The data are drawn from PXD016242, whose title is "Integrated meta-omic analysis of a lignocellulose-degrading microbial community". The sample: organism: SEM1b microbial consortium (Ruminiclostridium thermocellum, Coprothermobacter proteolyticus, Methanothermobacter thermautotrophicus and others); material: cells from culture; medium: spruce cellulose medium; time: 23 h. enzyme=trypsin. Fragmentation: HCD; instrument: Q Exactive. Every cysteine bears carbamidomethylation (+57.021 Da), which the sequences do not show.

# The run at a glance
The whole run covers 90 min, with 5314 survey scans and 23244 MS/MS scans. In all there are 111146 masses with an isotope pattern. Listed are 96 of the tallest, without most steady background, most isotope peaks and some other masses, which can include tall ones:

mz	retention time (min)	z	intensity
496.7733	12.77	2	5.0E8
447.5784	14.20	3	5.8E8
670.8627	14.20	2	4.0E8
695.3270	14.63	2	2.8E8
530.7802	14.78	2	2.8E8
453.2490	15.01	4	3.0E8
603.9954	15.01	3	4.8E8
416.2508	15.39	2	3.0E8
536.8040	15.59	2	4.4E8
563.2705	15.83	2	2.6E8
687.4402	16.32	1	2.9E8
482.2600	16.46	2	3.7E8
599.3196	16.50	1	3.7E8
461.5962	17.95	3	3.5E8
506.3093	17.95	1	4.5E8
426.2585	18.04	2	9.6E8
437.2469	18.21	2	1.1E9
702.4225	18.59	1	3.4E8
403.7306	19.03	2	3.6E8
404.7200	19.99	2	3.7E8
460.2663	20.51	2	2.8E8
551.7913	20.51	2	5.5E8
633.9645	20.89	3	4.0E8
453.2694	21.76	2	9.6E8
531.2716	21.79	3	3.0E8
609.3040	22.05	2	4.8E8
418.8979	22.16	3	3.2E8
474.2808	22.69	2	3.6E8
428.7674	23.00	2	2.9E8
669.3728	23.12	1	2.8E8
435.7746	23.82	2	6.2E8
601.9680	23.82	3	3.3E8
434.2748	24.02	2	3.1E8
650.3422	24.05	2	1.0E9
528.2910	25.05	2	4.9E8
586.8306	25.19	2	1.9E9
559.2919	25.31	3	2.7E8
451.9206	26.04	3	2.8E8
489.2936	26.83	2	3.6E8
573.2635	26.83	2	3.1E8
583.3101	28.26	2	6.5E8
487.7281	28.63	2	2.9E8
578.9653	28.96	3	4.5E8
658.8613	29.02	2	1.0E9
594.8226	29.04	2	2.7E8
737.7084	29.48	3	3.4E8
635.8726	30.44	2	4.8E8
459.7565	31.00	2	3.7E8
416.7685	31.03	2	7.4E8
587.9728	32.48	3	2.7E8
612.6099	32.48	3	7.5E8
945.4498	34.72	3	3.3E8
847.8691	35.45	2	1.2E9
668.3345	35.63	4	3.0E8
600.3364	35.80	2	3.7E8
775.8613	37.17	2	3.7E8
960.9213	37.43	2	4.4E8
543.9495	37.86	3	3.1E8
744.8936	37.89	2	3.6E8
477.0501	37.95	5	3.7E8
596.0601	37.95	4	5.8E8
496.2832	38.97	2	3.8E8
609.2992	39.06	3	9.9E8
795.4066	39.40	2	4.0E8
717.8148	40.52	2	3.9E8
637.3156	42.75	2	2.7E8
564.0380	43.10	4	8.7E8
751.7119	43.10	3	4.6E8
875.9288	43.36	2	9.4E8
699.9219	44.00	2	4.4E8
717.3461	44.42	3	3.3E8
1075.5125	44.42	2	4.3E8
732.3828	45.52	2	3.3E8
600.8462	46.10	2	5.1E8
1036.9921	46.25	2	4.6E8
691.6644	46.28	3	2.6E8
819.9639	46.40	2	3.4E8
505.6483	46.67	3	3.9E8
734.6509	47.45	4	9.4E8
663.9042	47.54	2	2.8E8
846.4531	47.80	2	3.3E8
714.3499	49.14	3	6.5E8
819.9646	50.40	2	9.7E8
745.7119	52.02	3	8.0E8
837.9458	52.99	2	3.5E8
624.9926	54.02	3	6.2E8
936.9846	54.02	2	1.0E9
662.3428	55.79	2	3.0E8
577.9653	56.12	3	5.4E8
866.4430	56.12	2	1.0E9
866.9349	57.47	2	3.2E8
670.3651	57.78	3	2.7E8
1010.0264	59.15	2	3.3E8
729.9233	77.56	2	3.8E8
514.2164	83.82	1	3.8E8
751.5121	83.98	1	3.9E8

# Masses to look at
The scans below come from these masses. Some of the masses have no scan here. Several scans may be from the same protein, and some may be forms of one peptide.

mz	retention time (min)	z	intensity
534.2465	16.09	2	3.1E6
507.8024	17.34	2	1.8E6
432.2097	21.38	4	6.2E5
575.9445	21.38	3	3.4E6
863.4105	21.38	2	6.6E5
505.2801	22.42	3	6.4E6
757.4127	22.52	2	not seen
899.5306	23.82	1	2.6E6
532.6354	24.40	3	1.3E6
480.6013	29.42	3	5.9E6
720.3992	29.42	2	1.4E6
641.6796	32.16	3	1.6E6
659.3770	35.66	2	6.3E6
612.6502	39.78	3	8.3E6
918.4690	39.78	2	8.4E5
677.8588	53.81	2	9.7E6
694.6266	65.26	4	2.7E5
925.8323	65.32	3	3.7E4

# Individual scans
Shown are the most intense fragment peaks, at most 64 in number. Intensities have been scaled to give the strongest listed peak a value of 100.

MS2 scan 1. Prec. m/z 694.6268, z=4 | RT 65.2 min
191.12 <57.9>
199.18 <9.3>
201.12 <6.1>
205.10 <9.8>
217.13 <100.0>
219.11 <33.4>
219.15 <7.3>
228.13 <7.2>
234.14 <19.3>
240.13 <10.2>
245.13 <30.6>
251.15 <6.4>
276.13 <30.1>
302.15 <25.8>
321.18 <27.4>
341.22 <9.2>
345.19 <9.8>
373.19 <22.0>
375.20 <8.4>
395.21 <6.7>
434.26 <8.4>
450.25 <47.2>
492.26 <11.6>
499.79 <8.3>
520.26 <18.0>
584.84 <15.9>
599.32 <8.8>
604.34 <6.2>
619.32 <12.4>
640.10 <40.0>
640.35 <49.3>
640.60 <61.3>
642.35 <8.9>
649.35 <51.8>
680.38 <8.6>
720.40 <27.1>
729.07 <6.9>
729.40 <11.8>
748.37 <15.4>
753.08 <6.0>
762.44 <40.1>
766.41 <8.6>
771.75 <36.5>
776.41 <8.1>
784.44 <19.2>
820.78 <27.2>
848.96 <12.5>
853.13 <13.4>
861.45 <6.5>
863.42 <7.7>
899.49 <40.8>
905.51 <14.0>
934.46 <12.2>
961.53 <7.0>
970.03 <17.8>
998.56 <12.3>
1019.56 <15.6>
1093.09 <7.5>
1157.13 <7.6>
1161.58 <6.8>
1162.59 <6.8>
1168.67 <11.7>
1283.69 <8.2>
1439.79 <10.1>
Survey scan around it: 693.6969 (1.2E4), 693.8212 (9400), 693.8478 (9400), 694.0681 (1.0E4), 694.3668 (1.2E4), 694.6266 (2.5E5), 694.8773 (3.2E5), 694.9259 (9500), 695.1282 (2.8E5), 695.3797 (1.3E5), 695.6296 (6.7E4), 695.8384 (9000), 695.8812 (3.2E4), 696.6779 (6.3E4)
Suggested sequence: FAPFGAFVELEKGVDGLVHISQISSK, probability 99%
Source protein: 4-hydroxy-3-methylbut-2-enyl diphosphate reductase (ispH, A3DDC0, Acetivibrio thermocellus)
Peak labels:
191.12 <57.9> a(2)
199.18 <9.3> none
201.12 <6.1> int(IS)
205.10 <9.8> int(FG)
217.13 <100.0> int(PF-CO)
219.11 <33.4> b(2)
219.15 <7.3> none
228.13 <7.2> none
234.14 <19.3> y(2)
240.13 <10.2> none
245.13 <30.6> int(PF)
251.15 <6.4> int(HI)
276.13 <30.1> int(FGA)
302.15 <25.8> int(PFG)
321.18 <27.4> y(3)
341.22 <9.2> none
345.19 <9.8> none
373.19 <22.0> int(APFG)
375.20 <8.4> int(GAFV)
395.21 <6.7> none
434.26 <8.4> y(4)
450.25 <47.2> y(8)++
492.26 <11.6> a(5)
499.79 <8.3> y(9)++
520.26 <18.0> b(5)
584.84 <15.9> y(11)++
599.32 <8.8> none
604.34 <6.2> none
619.32 <12.4> int(PFGAFV)
640.10 <40.0> y(24)++++
640.35 <49.3> y(24)++++ iso1
640.60 <61.3> y(24)++++ iso2
642.35 <8.9> y(12)++
649.35 <51.8> y(6)
680.38 <8.6> none
720.40 <27.1> y(14)++
729.07 <6.9> y(20)+++
729.40 <11.8> y(20)+++ iso1
748.37 <15.4> none
753.08 <6.0> none
762.44 <40.1> y(7)
766.41 <8.6> none
771.75 <36.5> y(22)+++
776.41 <8.1> none
784.44 <19.2> y(15)++
820.78 <27.2> y(23)+++
848.96 <12.5> y(16)++
853.13 <13.4> y(24)+++
861.45 <6.5> none
863.42 <7.7> none
899.49 <40.8> y(8)
905.51 <14.0> y(17)++
934.46 <12.2> none
961.53 <7.0> none
970.03 <17.8> y(18)++
998.56 <12.3> y(9)
1019.56 <15.6> y(19)++
1093.09 <7.5> y(20)++
1157.13 <7.6> y(22)++
1161.58 <6.8> none
1162.59 <6.8> none
1168.67 <11.7> y(11)
1283.69 <8.2> y(12)
1439.79 <10.1> y(14)

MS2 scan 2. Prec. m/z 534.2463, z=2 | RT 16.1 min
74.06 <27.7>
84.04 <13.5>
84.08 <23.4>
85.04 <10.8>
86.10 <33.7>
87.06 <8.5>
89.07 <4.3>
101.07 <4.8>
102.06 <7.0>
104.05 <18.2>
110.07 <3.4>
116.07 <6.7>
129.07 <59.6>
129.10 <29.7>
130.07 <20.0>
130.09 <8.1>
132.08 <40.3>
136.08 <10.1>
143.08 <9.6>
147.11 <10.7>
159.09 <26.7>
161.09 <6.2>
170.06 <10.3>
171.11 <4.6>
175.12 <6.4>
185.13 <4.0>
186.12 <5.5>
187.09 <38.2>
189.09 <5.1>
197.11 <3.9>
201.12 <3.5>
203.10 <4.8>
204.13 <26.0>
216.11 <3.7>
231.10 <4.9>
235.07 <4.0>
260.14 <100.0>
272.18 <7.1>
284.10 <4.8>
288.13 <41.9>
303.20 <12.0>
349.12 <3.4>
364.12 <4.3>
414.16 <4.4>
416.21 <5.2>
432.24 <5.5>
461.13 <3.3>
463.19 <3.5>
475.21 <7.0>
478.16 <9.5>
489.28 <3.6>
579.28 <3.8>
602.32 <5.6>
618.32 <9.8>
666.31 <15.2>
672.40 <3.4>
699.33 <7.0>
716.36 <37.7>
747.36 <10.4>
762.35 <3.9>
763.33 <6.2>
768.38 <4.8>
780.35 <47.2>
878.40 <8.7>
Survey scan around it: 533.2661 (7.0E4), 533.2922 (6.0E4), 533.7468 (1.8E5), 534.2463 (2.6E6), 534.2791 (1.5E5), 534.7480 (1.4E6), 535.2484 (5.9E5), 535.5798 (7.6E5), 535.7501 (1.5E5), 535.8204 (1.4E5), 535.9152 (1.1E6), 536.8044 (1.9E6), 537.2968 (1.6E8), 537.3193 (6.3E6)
Suggested sequence: TWNSM[Oxidation]EVGK, probability 99%
Source protein: 4-hydroxy-3-methylbut-2-enyl diphosphate reductase (ispH, A3DDC0, Acetivibrio thermocellus)
Peak labels:
74.06 <27.7> a(1)
84.04 <13.5> imm(E-H2O)
84.08 <23.4> imm(K-NH3)
85.04 <10.8> none
86.10 <33.7> none
87.06 <8.5> imm(N)
89.07 <4.3> none
101.07 <4.8> none
102.06 <7.0> imm(E)
104.05 <18.2> imm(M)
110.07 <3.4> none
116.07 <6.7> none
129.07 <59.6> none
129.10 <29.7> y(1)-H2O
130.07 <20.0> none
130.09 <8.1> y(1)-NH3
132.08 <40.3> none
136.08 <10.1> none
143.08 <9.6> none
147.11 <10.7> y(1)
159.09 <26.7> imm(W)
161.09 <6.2> none
170.06 <10.3> none
171.11 <4.6> none
175.12 <6.4> none
185.13 <4.0> none
186.12 <5.5> y(2)-H2O
187.09 <38.2> none
189.09 <5.1> none
197.11 <3.9> none
201.12 <3.5> none
203.10 <4.8> none
204.13 <26.0> y(2)
216.11 <3.7> none
231.10 <4.9> none
235.07 <4.0> int(SM[Oxidation])
260.14 <100.0> a(2)
272.18 <7.1> none
284.10 <4.8> none
288.13 <41.9> b(2)
303.20 <12.0> y(3)
349.12 <3.4> int(NSM[Oxidation])
364.12 <4.3> int(SM[Oxidation]E)
414.16 <4.4> none
416.21 <5.2> none
432.24 <5.5> y(4)
461.13 <3.3> none
463.19 <3.5> int(SM[Oxidation]EV)
475.21 <7.0> y(8)-NH3++
478.16 <9.5> int(NSM[Oxidation]E)
489.28 <3.6> none
579.28 <3.8> y(5)
602.32 <5.6> y(6)-CH4SO
618.32 <9.8> none
666.31 <15.2> y(6)
672.40 <3.4> none
699.33 <7.0> none
716.36 <37.7> y(7)-CH4SO
747.36 <10.4> none
762.35 <3.9> y(7)-H2O
763.33 <6.2> y(7)-NH3
768.38 <4.8> none
780.35 <47.2> y(7)
878.40 <8.7> none

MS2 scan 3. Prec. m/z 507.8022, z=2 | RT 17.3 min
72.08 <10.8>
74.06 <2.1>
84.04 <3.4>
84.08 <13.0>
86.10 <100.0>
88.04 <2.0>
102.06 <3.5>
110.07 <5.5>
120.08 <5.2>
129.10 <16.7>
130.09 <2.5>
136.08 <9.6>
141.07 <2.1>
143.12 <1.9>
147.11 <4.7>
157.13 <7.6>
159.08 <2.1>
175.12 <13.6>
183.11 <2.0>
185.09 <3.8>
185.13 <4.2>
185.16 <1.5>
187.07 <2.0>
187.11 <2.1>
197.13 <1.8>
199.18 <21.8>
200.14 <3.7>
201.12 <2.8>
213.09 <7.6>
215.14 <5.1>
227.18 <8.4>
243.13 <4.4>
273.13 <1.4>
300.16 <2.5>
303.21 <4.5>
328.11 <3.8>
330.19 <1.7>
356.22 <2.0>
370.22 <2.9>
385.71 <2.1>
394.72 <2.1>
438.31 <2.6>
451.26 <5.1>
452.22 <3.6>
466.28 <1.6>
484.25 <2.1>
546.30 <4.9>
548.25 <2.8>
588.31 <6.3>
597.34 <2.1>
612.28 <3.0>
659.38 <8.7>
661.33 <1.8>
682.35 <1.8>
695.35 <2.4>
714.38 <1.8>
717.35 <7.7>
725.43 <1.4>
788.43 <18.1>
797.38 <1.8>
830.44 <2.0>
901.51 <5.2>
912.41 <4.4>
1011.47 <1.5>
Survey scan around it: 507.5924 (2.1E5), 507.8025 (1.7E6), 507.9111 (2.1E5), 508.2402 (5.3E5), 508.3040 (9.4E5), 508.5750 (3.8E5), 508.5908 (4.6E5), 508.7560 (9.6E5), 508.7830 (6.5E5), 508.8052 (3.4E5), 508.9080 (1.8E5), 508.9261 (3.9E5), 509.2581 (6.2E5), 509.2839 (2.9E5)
Suggested sequence: ILELNEKR, probability 99%
Source protein: 4-hydroxy-3-methylbut-2-enyl diphosphate reductase (ispH, A3DDC0, Acetivibrio thermocellus)
Peak labels:
72.08 <10.8> none
74.06 <2.1> none
84.04 <3.4> imm(E-H2O)
84.08 <13.0> imm(K-NH3)
86.10 <100.0> imm(L/I)
88.04 <2.0> none
102.06 <3.5> imm(E)
110.07 <5.5> none
120.08 <5.2> none
129.10 <16.7> none
130.09 <2.5> none
136.08 <9.6> none
141.07 <2.1> none
143.12 <1.9> none
147.11 <4.7> none
157.13 <7.6> none
159.08 <2.1> none
175.12 <13.6> y(1)
183.11 <2.0> none
185.09 <3.8> none
185.13 <4.2> none
185.16 <1.5> none
187.07 <2.0> none
187.11 <2.1> none
197.13 <1.8> none
199.18 <21.8> a(2)
200.14 <3.7> none
201.12 <2.8> none
213.09 <7.6> none
215.14 <5.1> int(LE-CO)
227.18 <8.4> b(2)
243.13 <4.4> int(LE)
273.13 <1.4> none
300.16 <2.5> none
303.21 <4.5> y(2)
328.11 <3.8> none
330.19 <1.7> y(5)++
356.22 <2.0> b(3)
370.22 <2.9> none
385.71 <2.1> y(6)-H2O++
394.72 <2.1> y(6)++
438.31 <2.6> none
451.26 <5.1> y(7)++
452.22 <3.6> none
466.28 <1.6> none
484.25 <2.1> none
546.30 <4.9> y(4)
548.25 <2.8> none
588.31 <6.3> none
597.34 <2.1> none
612.28 <3.0> none
659.38 <8.7> y(5)
661.33 <1.8> none
682.35 <1.8> none
695.35 <2.4> none
714.38 <1.8> none
717.35 <7.7> none
725.43 <1.4> none
788.43 <18.1> y(6)
797.38 <1.8> none
830.44 <2.0> none
901.51 <5.2> y(7)
912.41 <4.4> none
1011.47 <1.5> none

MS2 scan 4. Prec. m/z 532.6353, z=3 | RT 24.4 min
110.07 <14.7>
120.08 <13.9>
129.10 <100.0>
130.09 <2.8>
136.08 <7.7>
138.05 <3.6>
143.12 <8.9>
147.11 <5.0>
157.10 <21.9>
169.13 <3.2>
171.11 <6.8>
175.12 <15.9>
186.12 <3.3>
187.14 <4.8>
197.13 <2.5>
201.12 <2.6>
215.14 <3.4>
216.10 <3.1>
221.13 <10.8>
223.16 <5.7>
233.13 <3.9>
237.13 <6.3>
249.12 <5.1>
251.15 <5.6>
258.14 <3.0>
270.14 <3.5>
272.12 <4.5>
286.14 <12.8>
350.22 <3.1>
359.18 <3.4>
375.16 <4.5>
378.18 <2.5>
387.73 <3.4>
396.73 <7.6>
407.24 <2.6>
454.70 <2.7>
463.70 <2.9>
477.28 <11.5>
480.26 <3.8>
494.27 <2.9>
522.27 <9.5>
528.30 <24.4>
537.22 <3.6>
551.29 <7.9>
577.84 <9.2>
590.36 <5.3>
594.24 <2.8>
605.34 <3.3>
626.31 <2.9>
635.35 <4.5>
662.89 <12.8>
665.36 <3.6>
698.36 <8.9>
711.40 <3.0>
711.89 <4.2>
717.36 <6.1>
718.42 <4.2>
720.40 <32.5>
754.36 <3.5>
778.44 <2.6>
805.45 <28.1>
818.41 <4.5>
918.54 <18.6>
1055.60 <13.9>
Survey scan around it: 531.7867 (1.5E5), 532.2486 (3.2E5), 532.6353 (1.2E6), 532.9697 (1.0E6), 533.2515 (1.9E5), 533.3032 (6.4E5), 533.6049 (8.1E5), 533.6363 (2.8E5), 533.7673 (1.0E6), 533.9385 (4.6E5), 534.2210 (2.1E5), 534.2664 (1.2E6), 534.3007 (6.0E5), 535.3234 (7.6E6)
Suggested sequence: GVDGLVHISQISSKR, probability 99%
Source protein: 4-hydroxy-3-methylbut-2-enyl diphosphate reductase (ispH, A3DDC0, Acetivibrio thermocellus)
Peak labels:
110.07 <14.7> imm(H)
120.08 <13.9> none
129.10 <100.0> a(2)
130.09 <2.8> none
136.08 <7.7> none
138.05 <3.6> none
143.12 <8.9> int(GL-CO)
147.11 <5.0> none
157.10 <21.9> b(2)
169.13 <3.2> none
171.11 <6.8> int(GL)
175.12 <15.9> y(1)
186.12 <3.3> none
187.14 <4.8> none
197.13 <2.5> none
201.12 <2.6> int(IS)
215.14 <3.4> none
216.10 <3.1> int(SQ)
221.13 <10.8> none
223.16 <5.7> int(HI-CO)
233.13 <3.9> none
237.13 <6.3> int(VH)
249.12 <5.1> none
251.15 <5.6> int(HI)
258.14 <3.0> none
270.14 <3.5> none
272.12 <4.5> b(3)
286.14 <12.8> int(DGL)
350.22 <3.1> int(LVH)
359.18 <3.4> none
375.16 <4.5> none
378.18 <2.5> none
387.73 <3.4> none
396.73 <7.6> none
407.24 <2.6> int(GLVH)
454.70 <2.7> none
463.70 <2.9> none
477.28 <11.5> y(4)
480.26 <3.8> none
494.27 <2.9> none
522.27 <9.5> none
528.30 <24.4> y(9)++
537.22 <3.6> none
551.29 <7.9> none
577.84 <9.2> y(10)++
590.36 <5.3> y(5)
594.24 <2.8> none
605.34 <3.3> none
626.31 <2.9> none
635.35 <4.5> none
662.89 <12.8> y(12)++
665.36 <3.6> none
698.36 <8.9> none
711.40 <3.0> b(14)++
711.89 <4.2> y(13)-NH3++
717.36 <6.1> none
718.42 <4.2> y(6)
720.40 <32.5> y(13)++
754.36 <3.5> none
778.44 <2.6> none
805.45 <28.1> y(7)
818.41 <4.5> none
918.54 <18.6> y(8)
1055.60 <13.9> y(9)

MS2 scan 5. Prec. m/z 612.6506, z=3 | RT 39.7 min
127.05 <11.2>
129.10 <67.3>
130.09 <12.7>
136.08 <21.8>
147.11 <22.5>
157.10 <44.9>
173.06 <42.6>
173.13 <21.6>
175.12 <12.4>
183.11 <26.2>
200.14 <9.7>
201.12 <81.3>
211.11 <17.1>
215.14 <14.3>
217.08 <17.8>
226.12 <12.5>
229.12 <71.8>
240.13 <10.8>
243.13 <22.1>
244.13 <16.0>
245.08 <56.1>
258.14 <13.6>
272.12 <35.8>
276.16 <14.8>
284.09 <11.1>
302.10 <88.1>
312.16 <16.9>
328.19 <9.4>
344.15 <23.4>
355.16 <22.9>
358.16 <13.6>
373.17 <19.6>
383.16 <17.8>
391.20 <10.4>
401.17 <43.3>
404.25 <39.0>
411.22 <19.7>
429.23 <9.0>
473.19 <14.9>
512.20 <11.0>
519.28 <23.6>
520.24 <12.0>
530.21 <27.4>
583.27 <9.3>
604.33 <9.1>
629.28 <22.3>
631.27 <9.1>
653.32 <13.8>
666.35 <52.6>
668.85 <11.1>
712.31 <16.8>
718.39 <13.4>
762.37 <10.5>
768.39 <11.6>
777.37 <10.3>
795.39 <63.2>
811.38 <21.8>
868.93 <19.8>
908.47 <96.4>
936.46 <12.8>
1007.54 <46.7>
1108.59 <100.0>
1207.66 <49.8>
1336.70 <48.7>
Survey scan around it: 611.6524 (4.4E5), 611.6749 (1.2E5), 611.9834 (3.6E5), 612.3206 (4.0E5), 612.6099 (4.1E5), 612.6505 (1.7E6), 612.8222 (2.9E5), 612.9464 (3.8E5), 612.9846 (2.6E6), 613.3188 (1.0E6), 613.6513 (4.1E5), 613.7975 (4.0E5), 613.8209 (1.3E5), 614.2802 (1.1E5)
Suggested sequence: VGDEVEVTVLEFDKEK, probability 99%
Source protein: 4-hydroxy-3-methylbut-2-enyl diphosphate reductase (ispH, A3DDC0, Acetivibrio thermocellus)
Peak labels:
127.05 <11.2> none
129.10 <67.3> a(2)
130.09 <12.7> y(1)-NH3
136.08 <21.8> none
147.11 <22.5> y(1)
157.10 <44.9> b(2)
173.06 <42.6> int(GD)
173.13 <21.6> int(VT-CO)
175.12 <12.4> none
183.11 <26.2> int(VT-H2O)
200.14 <9.7> none
201.12 <81.3> int(VT)
211.11 <17.1> int(EV-H2O)
215.14 <14.3> int(LE-CO)
217.08 <17.8> int(DE-CO)
226.12 <12.5> none
229.12 <71.8> int(EV)
240.13 <10.8> none
243.13 <22.1> int(LE)
244.13 <16.0> a(3)
245.08 <56.1> int(DE)
258.14 <13.6> y(2)-H2O
272.12 <35.8> b(3)
276.16 <14.8> y(2)
284.09 <11.1> int(GDE-H2O)
302.10 <88.1> int(GDE)
312.16 <16.9> none
328.19 <9.4> int(VEV)
344.15 <23.4> int(DEV)
355.16 <22.9> none
358.16 <13.6> int(EVE)
373.17 <19.6> a(4)
383.16 <17.8> b(4)-H2O
391.20 <10.4> int(FDK)
401.17 <43.3> b(4)
404.25 <39.0> y(3)
411.22 <19.7> none
429.23 <9.0> int(VEVT)
473.19 <14.9> int(DEVE)
512.20 <11.0> none
519.28 <23.6> y(4)
520.24 <12.0> int(EFDK)
530.21 <27.4> none
583.27 <9.3> none
604.33 <9.1> y(10)++
629.28 <22.3> b(6)
631.27 <9.1> none
653.32 <13.8> none
666.35 <52.6> y(5)
668.85 <11.1> y(11)++
712.31 <16.8> none
718.39 <13.4> y(12)++
762.37 <10.5> none
768.39 <11.6> none
777.37 <10.3> none
795.39 <63.2> y(6)
811.38 <21.8> b(8)-H2O
868.93 <19.8> y(15)++
908.47 <96.4> y(7)
936.46 <12.8> none
1007.54 <46.7> y(8)
1108.59 <100.0> y(9)
1207.66 <49.8> y(10)
1336.70 <48.7> y(11)

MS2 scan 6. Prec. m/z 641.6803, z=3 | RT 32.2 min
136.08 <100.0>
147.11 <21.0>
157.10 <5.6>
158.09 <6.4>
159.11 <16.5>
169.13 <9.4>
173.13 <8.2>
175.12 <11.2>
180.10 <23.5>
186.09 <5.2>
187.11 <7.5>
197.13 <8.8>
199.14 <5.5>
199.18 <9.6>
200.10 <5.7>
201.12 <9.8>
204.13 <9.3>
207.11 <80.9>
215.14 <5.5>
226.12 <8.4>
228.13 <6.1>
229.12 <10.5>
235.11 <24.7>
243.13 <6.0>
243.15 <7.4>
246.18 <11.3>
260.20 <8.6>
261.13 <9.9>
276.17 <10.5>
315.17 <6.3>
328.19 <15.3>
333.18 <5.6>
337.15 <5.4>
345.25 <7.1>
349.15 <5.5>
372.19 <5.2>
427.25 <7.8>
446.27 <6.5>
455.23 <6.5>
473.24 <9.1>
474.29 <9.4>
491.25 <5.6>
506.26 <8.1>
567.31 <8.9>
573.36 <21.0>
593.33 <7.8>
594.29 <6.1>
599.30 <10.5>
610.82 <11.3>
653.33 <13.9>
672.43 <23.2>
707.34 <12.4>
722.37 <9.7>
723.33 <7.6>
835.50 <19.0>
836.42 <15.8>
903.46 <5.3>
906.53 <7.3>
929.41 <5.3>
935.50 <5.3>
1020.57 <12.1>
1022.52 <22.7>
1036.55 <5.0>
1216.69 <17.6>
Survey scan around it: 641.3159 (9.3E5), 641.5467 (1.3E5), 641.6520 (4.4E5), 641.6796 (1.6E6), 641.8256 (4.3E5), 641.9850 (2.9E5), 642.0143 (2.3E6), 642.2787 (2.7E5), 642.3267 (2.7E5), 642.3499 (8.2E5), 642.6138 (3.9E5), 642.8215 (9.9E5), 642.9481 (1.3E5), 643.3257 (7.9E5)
Suggested sequence: AYENKTPVNAYVVEVVK, probability 99%
Source protein: 4-hydroxy-3-methylbut-2-enyl diphosphate reductase (ispH, A3DDC0, Acetivibrio thermocellus)
Peak labels:
136.08 <100.0> imm(Y)
147.11 <21.0> y(1)
157.10 <5.6> none
158.09 <6.4> int(NA-CO)
159.11 <16.5> none
169.13 <9.4> int(PV-CO)
173.13 <8.2> y(3)++
175.12 <11.2> none
180.10 <23.5> none
186.09 <5.2> int(NA)
187.11 <7.5> none
197.13 <8.8> int(PV)
199.14 <5.5> int(VV)
199.18 <9.6> none
200.10 <5.7> none
201.12 <9.8> int(VE-CO)
204.13 <9.3> none
207.11 <80.9> a(2)
215.14 <5.5> none
226.12 <8.4> none
228.13 <6.1> none
229.12 <10.5> int(VE)
235.11 <24.7> b(2)
243.13 <6.0> none
243.15 <7.4> int(NK)
246.18 <11.3> y(2)
260.20 <8.6> none
261.13 <9.9> none
276.17 <10.5> none
315.17 <6.3> none
328.19 <15.3> int(VVE)
333.18 <5.6> none
337.15 <5.4> none
345.25 <7.1> y(3)
349.15 <5.5> int(NAY)
372.19 <5.2> int(ENK)
427.25 <7.8> int(VVEV)
446.27 <6.5> none
455.23 <6.5> none
473.24 <9.1> int(ENKT)
474.29 <9.4> y(4)
491.25 <5.6> int(YVVE)
506.26 <8.1> none
567.31 <8.9> none
573.36 <21.0> y(5)
593.33 <7.8> none
594.29 <6.1> none
599.30 <10.5> none
610.82 <11.3> none
653.33 <13.9> none
672.43 <23.2> y(6)
707.34 <12.4> b(6)
722.37 <9.7> none
723.33 <7.6> none
835.50 <19.0> y(7)
836.42 <15.8> none
903.46 <5.3> b(8)
906.53 <7.3> y(8)
929.41 <5.3> none
935.50 <5.3> none
1020.57 <12.1> y(9)
1022.52 <22.7> none
1036.55 <5.0> none
1216.69 <17.6> y(11)

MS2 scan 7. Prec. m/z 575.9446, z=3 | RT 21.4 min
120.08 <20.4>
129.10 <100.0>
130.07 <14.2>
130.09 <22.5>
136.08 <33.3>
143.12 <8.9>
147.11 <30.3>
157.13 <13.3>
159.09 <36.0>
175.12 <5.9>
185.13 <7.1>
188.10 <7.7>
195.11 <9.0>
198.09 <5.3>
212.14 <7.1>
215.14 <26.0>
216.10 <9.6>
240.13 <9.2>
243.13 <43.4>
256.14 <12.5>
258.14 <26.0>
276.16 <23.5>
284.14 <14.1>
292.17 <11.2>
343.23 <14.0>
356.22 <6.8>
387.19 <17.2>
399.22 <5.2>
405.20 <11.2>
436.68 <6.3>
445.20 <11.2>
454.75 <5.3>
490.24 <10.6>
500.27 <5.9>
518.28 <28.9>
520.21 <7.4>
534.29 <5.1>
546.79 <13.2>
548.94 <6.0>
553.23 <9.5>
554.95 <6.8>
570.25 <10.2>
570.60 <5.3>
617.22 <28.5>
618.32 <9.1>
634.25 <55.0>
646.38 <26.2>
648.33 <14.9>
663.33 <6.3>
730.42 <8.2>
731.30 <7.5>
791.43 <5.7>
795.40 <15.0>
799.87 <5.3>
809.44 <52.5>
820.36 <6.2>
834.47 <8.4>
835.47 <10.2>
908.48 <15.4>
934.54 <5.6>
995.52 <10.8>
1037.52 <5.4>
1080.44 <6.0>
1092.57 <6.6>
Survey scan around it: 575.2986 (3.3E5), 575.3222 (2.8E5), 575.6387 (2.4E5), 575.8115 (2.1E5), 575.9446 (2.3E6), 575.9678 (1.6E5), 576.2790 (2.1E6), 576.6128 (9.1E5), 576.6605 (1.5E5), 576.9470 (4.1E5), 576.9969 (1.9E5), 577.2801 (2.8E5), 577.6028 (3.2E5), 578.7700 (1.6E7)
Suggested sequence: KM[Oxidation]EDNPWYKIEEK, probability 99%
Source protein: 4-hydroxy-3-methylbut-2-enyl diphosphate reductase (ispH, A3DDC0, Acetivibrio thermocellus)
Peak labels:
120.08 <20.4> none
129.10 <100.0> y(1)-H2O
130.07 <14.2> none
130.09 <22.5> y(1)-NH3
136.08 <33.3> imm(Y)
143.12 <8.9> none
147.11 <30.3> y(1)
157.13 <13.3> none
159.09 <36.0> imm(W)
175.12 <5.9> none
185.13 <7.1> none
188.10 <7.7> none
195.11 <9.0> none
198.09 <5.3> none
212.14 <7.1> b(2)-CH4SO
215.14 <26.0> int(IE-CO)
216.10 <9.6> none
240.13 <9.2> none
243.13 <43.4> int(IE)
256.14 <12.5> int(PW-CO)
258.14 <26.0> y(2)-H2O
276.16 <23.5> y(2)
284.14 <14.1> int(PW)
292.17 <11.2> int(YK)
343.23 <14.0> none
356.22 <6.8> none
387.19 <17.2> y(3)-H2O
399.22 <5.2> none
405.20 <11.2> y(3)
436.68 <6.3> none
445.20 <11.2> none
454.75 <5.3> none
490.24 <10.6> none
500.27 <5.9> y(4)-H2O
518.28 <28.9> y(4)
520.21 <7.4> b(4)
534.29 <5.1> int(YKIE)
546.79 <13.2> y(8)++
548.94 <6.0> none
553.23 <9.5> none
554.95 <6.8> none
570.25 <10.2> b(5)-CH4SO
570.60 <5.3> none
617.22 <28.5> b(5)-NH3
618.32 <9.1> none
634.25 <55.0> b(5)
646.38 <26.2> y(5)
648.33 <14.9> none
663.33 <6.3> none
730.42 <8.2> none
731.30 <7.5> b(6)
791.43 <5.7> y(6)-H2O
795.40 <15.0> none
799.87 <5.3> none
809.44 <52.5> y(6)
820.36 <6.2> none
834.47 <8.4> none
835.47 <10.2> none
908.48 <15.4> none
934.54 <5.6> none
995.52 <10.8> y(7)
1037.52 <5.4> none
1080.44 <6.0> b(8)
1092.57 <6.6> y(8)

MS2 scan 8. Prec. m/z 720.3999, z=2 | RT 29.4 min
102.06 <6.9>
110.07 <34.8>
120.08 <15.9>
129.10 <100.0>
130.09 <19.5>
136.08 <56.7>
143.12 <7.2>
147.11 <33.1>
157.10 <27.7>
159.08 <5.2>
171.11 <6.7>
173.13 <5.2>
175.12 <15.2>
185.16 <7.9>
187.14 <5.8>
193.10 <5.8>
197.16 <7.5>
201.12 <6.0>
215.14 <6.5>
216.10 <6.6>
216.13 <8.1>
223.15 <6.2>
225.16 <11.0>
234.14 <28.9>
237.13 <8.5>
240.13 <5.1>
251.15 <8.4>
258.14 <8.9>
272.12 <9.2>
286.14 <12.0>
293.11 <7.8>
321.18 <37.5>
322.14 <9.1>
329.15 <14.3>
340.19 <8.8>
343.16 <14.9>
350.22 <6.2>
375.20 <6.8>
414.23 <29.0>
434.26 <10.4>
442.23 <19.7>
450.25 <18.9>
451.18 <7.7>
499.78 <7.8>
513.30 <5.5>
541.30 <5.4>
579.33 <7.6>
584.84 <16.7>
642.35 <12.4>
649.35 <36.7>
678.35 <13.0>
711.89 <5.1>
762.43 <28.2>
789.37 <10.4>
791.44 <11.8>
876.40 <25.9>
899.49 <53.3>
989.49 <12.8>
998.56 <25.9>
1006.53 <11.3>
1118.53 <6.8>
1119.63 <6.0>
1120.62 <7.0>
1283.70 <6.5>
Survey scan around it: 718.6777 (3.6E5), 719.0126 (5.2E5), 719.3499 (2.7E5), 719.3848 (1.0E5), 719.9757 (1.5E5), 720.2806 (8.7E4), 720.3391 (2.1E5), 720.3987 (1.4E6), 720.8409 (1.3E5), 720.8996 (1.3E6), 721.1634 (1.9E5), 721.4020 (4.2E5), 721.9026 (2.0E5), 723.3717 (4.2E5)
Against scan 4, this peptide measures about 156.10 Da lighter. Recurring here: scan 4's b(2) and b(3). Moved by the same mass: that scan's y(4) to 321.18 (y(3) here), y(5) to 434.26 (y(4) here), y(7) to 649.35 (y(6) here), y(8) to 762.43 (y(7) here), y(9) to 899.49 (y(8) here).
Suggested sequence: GVDGLVHISQISSK, probability 99%
Source protein: 4-hydroxy-3-methylbut-2-enyl diphosphate reductase (ispH, A3DDC0, Acetivibrio thermocellus)
Peak labels:
102.06 <6.9> none
110.07 <34.8> imm(H)
120.08 <15.9> none
129.10 <100.0> a(2)
130.09 <19.5> y(1)-NH3
136.08 <56.7> none
143.12 <7.2> int(GL-CO)
147.11 <33.1> y(1)
157.10 <27.7> b(2)
159.08 <5.2> none
171.11 <6.7> int(GL)
173.13 <5.2> int(IS-CO)
175.12 <15.2> none
185.16 <7.9> none
187.14 <5.8> none
193.10 <5.8> none
197.16 <7.5> none
201.12 <6.0> int(IS)
215.14 <6.5> none
216.10 <6.6> int(SQ)
216.13 <8.1> y(2)-H2O
223.15 <6.2> int(HI-CO)
225.16 <11.0> none
234.14 <28.9> y(2)
237.13 <8.5> int(VH)
240.13 <5.1> none
251.15 <8.4> int(HI)
258.14 <8.9> none
272.12 <9.2> b(3)
286.14 <12.0> int(DGL)
293.11 <7.8> none
321.18 <37.5> y(3)
322.14 <9.1> none
329.15 <14.3> b(4)
340.19 <8.8> none
343.16 <14.9> none
350.22 <6.2> int(LVH)
375.20 <6.8> none
414.23 <29.0> a(5)
434.26 <10.4> y(4)
442.23 <19.7> b(5)
450.25 <18.9> y(8)++
451.18 <7.7> none
499.78 <7.8> y(9)++
513.30 <5.5> a(6)
541.30 <5.4> b(6)
579.33 <7.6> none
584.84 <16.7> y(11)++
642.35 <12.4> y(12)++
649.35 <36.7> y(6)
678.35 <13.0> b(7)
711.89 <5.1> parent-NH3++
762.43 <28.2> y(7)
789.37 <10.4> none
791.44 <11.8> b(8)
876.40 <25.9> none
899.49 <53.3> y(8)
989.49 <12.8> none
998.56 <25.9> y(9)
1006.53 <11.3> b(10)
1118.53 <6.8> none
1119.63 <6.0> none
1120.62 <7.0> none
1283.70 <6.5> y(12)
Probable co-eluting peptide: TGYEISGIEDAER (2+, m/z 720.34): 159.08 = b(2), 175.12 = y(1), 322.14 = b(3), 375.20 = y(3), 451.18 = b(4), 789.37 = y(7), 876.40 = y(8), 989.49 = y(9), 1118.53 = y(10)

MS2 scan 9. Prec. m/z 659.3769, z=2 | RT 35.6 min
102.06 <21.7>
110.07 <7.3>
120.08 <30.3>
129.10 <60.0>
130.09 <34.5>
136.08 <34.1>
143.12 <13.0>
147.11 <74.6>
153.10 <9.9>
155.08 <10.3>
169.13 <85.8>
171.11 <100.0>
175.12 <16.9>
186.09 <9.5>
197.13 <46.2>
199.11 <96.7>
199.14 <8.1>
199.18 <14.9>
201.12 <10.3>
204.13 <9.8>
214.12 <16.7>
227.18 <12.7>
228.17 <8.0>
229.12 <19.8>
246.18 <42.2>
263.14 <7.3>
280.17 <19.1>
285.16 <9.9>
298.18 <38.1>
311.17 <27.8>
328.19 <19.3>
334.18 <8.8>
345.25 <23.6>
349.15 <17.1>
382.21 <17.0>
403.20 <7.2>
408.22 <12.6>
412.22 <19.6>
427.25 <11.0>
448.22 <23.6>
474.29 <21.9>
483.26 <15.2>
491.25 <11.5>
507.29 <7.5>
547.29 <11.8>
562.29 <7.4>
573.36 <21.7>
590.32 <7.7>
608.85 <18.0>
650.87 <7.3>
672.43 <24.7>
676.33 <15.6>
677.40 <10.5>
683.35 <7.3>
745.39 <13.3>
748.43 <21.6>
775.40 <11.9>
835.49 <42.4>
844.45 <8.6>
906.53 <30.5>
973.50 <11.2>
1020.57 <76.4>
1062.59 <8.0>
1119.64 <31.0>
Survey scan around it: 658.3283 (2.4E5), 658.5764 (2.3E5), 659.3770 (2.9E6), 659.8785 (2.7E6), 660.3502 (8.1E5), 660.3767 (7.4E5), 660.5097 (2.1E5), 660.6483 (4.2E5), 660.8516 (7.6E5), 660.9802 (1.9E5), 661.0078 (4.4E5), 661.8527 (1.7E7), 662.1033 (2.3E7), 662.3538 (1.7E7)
Relative to scan 6, this peptide measures about 605.28 Da lighter. The peaks in common include scan 6's y(2), y(3), y(4), y(5), y(6), y(7), y(8) and y(9). Shifted by that mass: that scan's b(8) to 298.18 (b(3) here).
Suggested sequence: TPVNAYVVEVVK, probability 99%
Source protein: 4-hydroxy-3-methylbut-2-enyl diphosphate reductase (ispH, A3DDC0, Acetivibrio thermocellus)
Peak labels:
102.06 <21.7> imm(E)
110.07 <7.3> none
120.08 <30.3> none
129.10 <60.0> y(1)-H2O
130.09 <34.5> y(1)-NH3
136.08 <34.1> imm(Y)
143.12 <13.0> none
147.11 <74.6> y(1)
153.10 <9.9> none
155.08 <10.3> none
169.13 <85.8> int(PV-CO)
171.11 <100.0> a(2)
175.12 <16.9> none
186.09 <9.5> int(NA)
197.13 <46.2> int(PV)
199.11 <96.7> b(2)
199.14 <8.1> int(VV)
199.18 <14.9> none
201.12 <10.3> int(VE-CO)
204.13 <9.8> none
214.12 <16.7> int(VN)
227.18 <12.7> none
228.17 <8.0> y(2)-H2O
229.12 <19.8> int(VE)
246.18 <42.2> y(2)
263.14 <7.3> int(YV)
280.17 <19.1> b(3)-H2O
285.16 <9.9> int(VNA)
298.18 <38.1> b(3)
311.17 <27.8> int(PVN)
328.19 <19.3> int(VVE)
334.18 <8.8> int(AYV)
345.25 <23.6> y(3)
349.15 <17.1> int(NAY)
382.21 <17.0> int(PVNA)
403.20 <7.2> none
408.22 <12.6> none
412.22 <19.6> b(4)
427.25 <11.0> int(VVEV)
448.22 <23.6> int(VNAY)
474.29 <21.9> y(4)
483.26 <15.2> b(5)
491.25 <11.5> int(YVVE)
507.29 <7.5> none
547.29 <11.8> none
562.29 <7.4> none
573.36 <21.7> y(5)
590.32 <7.7> none
608.85 <18.0> y(11)++
650.87 <7.3> parent-NH3++
672.43 <24.7> y(6)
676.33 <15.6> none
677.40 <10.5> none
683.35 <7.3> none
745.39 <13.3> b(7)
748.43 <21.6> none
775.40 <11.9> none
835.49 <42.4> y(7)
844.45 <8.6> b(8)
906.53 <30.5> y(8)
973.50 <11.2> b(9)
1020.57 <76.4> y(9)
1062.59 <8.0> none
1119.64 <31.0> y(10)

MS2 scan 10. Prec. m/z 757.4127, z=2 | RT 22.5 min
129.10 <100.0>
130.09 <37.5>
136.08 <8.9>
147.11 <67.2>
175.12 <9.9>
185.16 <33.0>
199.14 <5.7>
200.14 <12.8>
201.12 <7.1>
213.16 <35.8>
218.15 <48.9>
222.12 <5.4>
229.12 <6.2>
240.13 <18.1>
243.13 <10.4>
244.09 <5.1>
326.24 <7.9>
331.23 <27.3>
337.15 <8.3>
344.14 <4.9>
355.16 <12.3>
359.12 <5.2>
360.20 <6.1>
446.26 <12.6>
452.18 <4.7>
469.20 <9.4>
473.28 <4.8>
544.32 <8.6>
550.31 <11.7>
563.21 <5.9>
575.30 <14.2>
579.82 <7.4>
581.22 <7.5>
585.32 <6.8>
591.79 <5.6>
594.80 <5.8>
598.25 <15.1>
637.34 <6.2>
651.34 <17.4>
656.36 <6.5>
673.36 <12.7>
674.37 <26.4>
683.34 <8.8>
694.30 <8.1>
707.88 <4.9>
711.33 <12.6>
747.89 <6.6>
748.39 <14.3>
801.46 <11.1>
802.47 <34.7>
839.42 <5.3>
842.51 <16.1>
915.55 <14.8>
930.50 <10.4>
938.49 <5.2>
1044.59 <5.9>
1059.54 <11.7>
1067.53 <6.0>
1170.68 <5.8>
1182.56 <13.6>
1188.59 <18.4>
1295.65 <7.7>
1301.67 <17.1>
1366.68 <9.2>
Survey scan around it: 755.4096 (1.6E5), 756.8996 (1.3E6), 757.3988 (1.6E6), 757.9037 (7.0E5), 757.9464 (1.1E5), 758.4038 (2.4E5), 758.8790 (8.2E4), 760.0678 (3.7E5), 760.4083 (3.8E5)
Suggested sequence: VIIEEEKEALANR, probability 99%
Source protein: 4-hydroxy-3-methylbut-2-enyl diphosphate reductase (ispH, A3DDC0, Acetivibrio thermocellus)
Peak labels:
129.10 <100.0> none
130.09 <37.5> none
136.08 <8.9> none
147.11 <67.2> none
175.12 <9.9> y(1)
185.16 <33.0> a(2)
199.14 <5.7> none
200.14 <12.8> none
201.12 <7.1> none
213.16 <35.8> b(2)
218.15 <48.9> none
222.12 <5.4> none
229.12 <6.2> none
240.13 <18.1> none
243.13 <10.4> none
244.09 <5.1> none
326.24 <7.9> b(3)
331.23 <27.3> none
337.15 <8.3> none
344.14 <4.9> none
355.16 <12.3> none
359.12 <5.2> none
360.20 <6.1> y(3)
446.26 <12.6> none
452.18 <4.7> none
469.20 <9.4> none
473.28 <4.8> y(4)
544.32 <8.6> y(5)
550.31 <11.7> none
563.21 <5.9> none
575.30 <14.2> none
579.82 <7.4> none
581.22 <7.5> none
585.32 <6.8> none
591.79 <5.6> none
594.80 <5.8> y(10)++
598.25 <15.1> none
637.34 <6.2> none
651.34 <17.4> y(11)++
656.36 <6.5> none
673.36 <12.7> y(6)
674.37 <26.4> none
683.34 <8.8> none
694.30 <8.1> none
707.88 <4.9> y(12)++
711.33 <12.6> none
747.89 <6.6> none
748.39 <14.3> none
801.46 <11.1> y(7)
802.47 <34.7> none
839.42 <5.3> none
842.51 <16.1> none
915.55 <14.8> none
930.50 <10.4> y(8)
938.49 <5.2> none
1044.59 <5.9> none
1059.54 <11.7> y(9)
1067.53 <6.0> none
1170.68 <5.8> none
1182.56 <13.6> none
1188.59 <18.4> y(10)
1295.65 <7.7> none
1301.67 <17.1> y(11)
1366.68 <9.2> none

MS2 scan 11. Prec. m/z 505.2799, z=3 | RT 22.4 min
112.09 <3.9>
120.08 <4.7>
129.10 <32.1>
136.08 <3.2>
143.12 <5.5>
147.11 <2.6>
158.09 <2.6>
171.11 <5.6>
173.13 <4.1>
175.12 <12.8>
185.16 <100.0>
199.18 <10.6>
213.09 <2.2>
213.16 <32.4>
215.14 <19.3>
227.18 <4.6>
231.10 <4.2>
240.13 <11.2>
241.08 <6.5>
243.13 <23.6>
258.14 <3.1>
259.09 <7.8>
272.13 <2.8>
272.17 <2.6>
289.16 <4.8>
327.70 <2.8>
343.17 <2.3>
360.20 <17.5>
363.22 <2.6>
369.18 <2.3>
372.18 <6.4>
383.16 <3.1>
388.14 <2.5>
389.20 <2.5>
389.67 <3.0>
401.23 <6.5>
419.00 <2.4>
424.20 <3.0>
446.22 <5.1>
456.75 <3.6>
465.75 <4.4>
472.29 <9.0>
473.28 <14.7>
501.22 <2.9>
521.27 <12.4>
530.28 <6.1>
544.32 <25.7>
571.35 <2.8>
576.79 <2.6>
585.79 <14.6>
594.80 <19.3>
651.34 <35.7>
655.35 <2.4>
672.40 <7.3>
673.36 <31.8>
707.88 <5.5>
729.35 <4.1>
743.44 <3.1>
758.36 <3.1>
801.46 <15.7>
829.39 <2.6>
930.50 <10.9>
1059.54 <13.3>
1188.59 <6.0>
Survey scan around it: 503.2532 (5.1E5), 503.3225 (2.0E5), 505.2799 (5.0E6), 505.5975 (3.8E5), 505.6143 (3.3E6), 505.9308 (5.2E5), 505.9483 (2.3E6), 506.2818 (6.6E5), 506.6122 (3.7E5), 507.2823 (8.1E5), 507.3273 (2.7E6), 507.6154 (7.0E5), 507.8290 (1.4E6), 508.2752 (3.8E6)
The same neutral mass as scan 10, at another charge and at about the same time. Recurring here: that scan's y(6), y(7), y(8), y(9), y(10), y(10)++, y(11)++ and y(12)++.
Suggested sequence: VIIEEEKEALANR, probability 99%
Source protein: 4-hydroxy-3-methylbut-2-enyl diphosphate reductase (ispH, A3DDC0, Acetivibrio thermocellus)
Peak labels:
112.09 <3.9> imm(R-NH3)
120.08 <4.7> none
129.10 <32.1> none
136.08 <3.2> none
143.12 <5.5> none
147.11 <2.6> none
158.09 <2.6> y(1)-NH3
171.11 <5.6> none
173.13 <4.1> none
175.12 <12.8> y(1)
185.16 <100.0> a(2)
199.18 <10.6> int(II-CO)
213.09 <2.2> none
213.16 <32.4> b(2)
215.14 <19.3> int(IE-CO)
227.18 <4.6> int(II)
231.10 <4.2> int(EE-CO)
240.13 <11.2> int(EK-H2O)
241.08 <6.5> int(EE-H2O)
243.13 <23.6> int(IE)
258.14 <3.1> int(EK)
259.09 <7.8> int(EE)
272.13 <2.8> y(2)-NH3
272.17 <2.6> none
289.16 <4.8> y(2)
327.70 <2.8> none
343.17 <2.3> y(3)-NH3
360.20 <17.5> y(3)
363.22 <2.6> none
369.18 <2.3> none
372.18 <6.4> int(IEE)
383.16 <3.1> none
388.14 <2.5> int(EEE)
389.20 <2.5> none
389.67 <3.0> none
401.23 <6.5> y(7)++
419.00 <2.4> none
424.20 <3.0> none
446.22 <5.1> none
456.75 <3.6> y(8)-H2O++
465.75 <4.4> y(8)++
472.29 <9.0> none
473.28 <14.7> y(4)
501.22 <2.9> int(IEEE)
521.27 <12.4> none
530.28 <6.1> y(9)++
544.32 <25.7> y(5)
571.35 <2.8> none
576.79 <2.6> none
585.79 <14.6> y(10)-H2O++
594.80 <19.3> y(10)++
651.34 <35.7> y(11)++
655.35 <2.4> y(6)-H2O
672.40 <7.3> none
673.36 <31.8> y(6)
707.88 <5.5> y(12)++
729.35 <4.1> none
743.44 <3.1> none
758.36 <3.1> none
801.46 <15.7> y(7)
829.39 <2.6> none
930.50 <10.9> y(8)
1059.54 <13.3> y(9)
1188.59 <6.0> y(10)

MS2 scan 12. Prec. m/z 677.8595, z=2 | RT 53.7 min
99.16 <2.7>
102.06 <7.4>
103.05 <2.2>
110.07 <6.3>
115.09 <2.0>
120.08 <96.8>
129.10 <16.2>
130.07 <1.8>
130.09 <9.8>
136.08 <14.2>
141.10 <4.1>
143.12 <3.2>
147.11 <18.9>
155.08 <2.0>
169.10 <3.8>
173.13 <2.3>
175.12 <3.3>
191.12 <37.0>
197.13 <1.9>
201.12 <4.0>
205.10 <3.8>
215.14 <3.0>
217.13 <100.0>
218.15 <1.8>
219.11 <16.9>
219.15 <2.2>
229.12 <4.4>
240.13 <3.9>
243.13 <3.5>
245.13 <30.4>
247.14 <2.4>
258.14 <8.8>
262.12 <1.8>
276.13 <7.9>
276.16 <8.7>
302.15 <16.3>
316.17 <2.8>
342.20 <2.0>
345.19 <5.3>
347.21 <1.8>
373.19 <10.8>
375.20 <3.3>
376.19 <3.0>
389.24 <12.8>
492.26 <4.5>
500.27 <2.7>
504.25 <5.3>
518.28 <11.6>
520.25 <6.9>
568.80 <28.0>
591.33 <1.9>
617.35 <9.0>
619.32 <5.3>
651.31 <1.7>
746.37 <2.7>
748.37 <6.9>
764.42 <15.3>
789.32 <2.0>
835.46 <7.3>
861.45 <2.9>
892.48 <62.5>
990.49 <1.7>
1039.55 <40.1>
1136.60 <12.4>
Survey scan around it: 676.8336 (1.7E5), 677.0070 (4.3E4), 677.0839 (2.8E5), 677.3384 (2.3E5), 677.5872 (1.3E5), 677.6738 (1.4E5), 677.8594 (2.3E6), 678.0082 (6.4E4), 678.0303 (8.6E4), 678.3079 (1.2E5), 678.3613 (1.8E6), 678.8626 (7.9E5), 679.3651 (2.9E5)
Suggested sequence: FAPFGAFVELEK, probability 99%
Source protein: 4-hydroxy-3-methylbut-2-enyl diphosphate reductase (ispH, A3DDC0, Acetivibrio thermocellus)
Peak labels:
99.16 <2.7> none
102.06 <7.4> imm(E)
103.05 <2.2> none
110.07 <6.3> none
115.09 <2.0> none
120.08 <96.8> imm(F)
129.10 <16.2> y(1)-H2O
130.07 <1.8> none
130.09 <9.8> y(1)-NH3
136.08 <14.2> none
141.10 <4.1> int(AP-CO)
143.12 <3.2> none
147.11 <18.9> y(1)
155.08 <2.0> none
169.10 <3.8> int(AP)
173.13 <2.3> none
175.12 <3.3> none
191.12 <37.0> a(2)
197.13 <1.9> none
201.12 <4.0> int(VE-CO)
205.10 <3.8> int(FG)
215.14 <3.0> int(EL-CO)
217.13 <100.0> int(PF-CO)
218.15 <1.8> none
219.11 <16.9> b(2)
219.15 <2.2> int(FV-CO)
229.12 <4.4> int(VE)
240.13 <3.9> none
243.13 <3.5> int(EL)
245.13 <30.4> int(PF)
247.14 <2.4> int(FV)
258.14 <8.8> y(2)-H2O
262.12 <1.8> none
276.13 <7.9> int(FGA)
276.16 <8.7> y(2)
302.15 <16.3> int(PFG)
316.17 <2.8> b(3)
342.20 <2.0> int(VEL)
345.19 <5.3> none
347.21 <1.8> none
373.19 <10.8> int(APFG)
375.20 <3.3> int(GAFV)
376.19 <3.0> int(FVE)
389.24 <12.8> y(3)
492.26 <4.5> a(5)
500.27 <2.7> y(4)-H2O
504.25 <5.3> none
518.28 <11.6> y(4)
520.25 <6.9> b(5)
568.80 <28.0> y(10)++
591.33 <1.9> none
617.35 <9.0> y(5)
619.32 <5.3> int(PFGAFV)
651.31 <1.7> none
746.37 <2.7> none
748.37 <6.9> none
764.42 <15.3> y(6)
789.32 <2.0> none
835.46 <7.3> y(7)
861.45 <2.9> none
892.48 <62.5> y(8)
990.49 <1.7> none
1039.55 <40.1> y(9)
1136.60 <12.4> y(10)

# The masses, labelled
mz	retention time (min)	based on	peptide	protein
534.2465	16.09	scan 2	TWNSM[Oxidation]EVGK	ispH
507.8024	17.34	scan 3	ILELNEKR	ispH
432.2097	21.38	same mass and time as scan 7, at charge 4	KM[Oxidation]EDNPWYKIEEK	ispH
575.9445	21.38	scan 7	KM[Oxidation]EDNPWYKIEEK	ispH
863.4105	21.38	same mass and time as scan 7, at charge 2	KM[Oxidation]EDNPWYKIEEK	ispH
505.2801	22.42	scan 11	VIIEEEKEALANR	ispH
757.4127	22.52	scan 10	VIIEEEKEALANR	ispH
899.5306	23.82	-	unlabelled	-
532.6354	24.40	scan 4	GVDGLVHISQISSKR	ispH
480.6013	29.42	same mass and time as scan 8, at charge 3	GVDGLVHISQISSK	ispH
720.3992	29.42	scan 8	GVDGLVHISQISSK	ispH
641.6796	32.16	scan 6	AYENKTPVNAYVVEVVK	ispH
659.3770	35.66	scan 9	TPVNAYVVEVVK	ispH
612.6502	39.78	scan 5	VGDEVEVTVLEFDKEK	ispH
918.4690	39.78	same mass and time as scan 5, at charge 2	VGDEVEVTVLEFDKEK	ispH
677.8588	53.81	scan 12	FAPFGAFVELEK	ispH
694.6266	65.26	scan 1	FAPFGAFVELEKGVDGLVHISQISSK	ispH
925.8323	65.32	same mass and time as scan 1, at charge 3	FAPFGAFVELEKGVDGLVHISQISSK	ispH

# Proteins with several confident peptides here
- Scans 1, 2, 3, 4, 5, 6, 7, 8, 9, 10, 11 and 12: 11 peptides of 4-hydroxy-3-methylbut-2-enyl diphosphate reductase (ispH, A3DDC0, Acetivibrio thermocellus). These scans cover residues 393-409, 448-455, 464-485, 529-544, 553-565 and 579-605 of its 694 residues.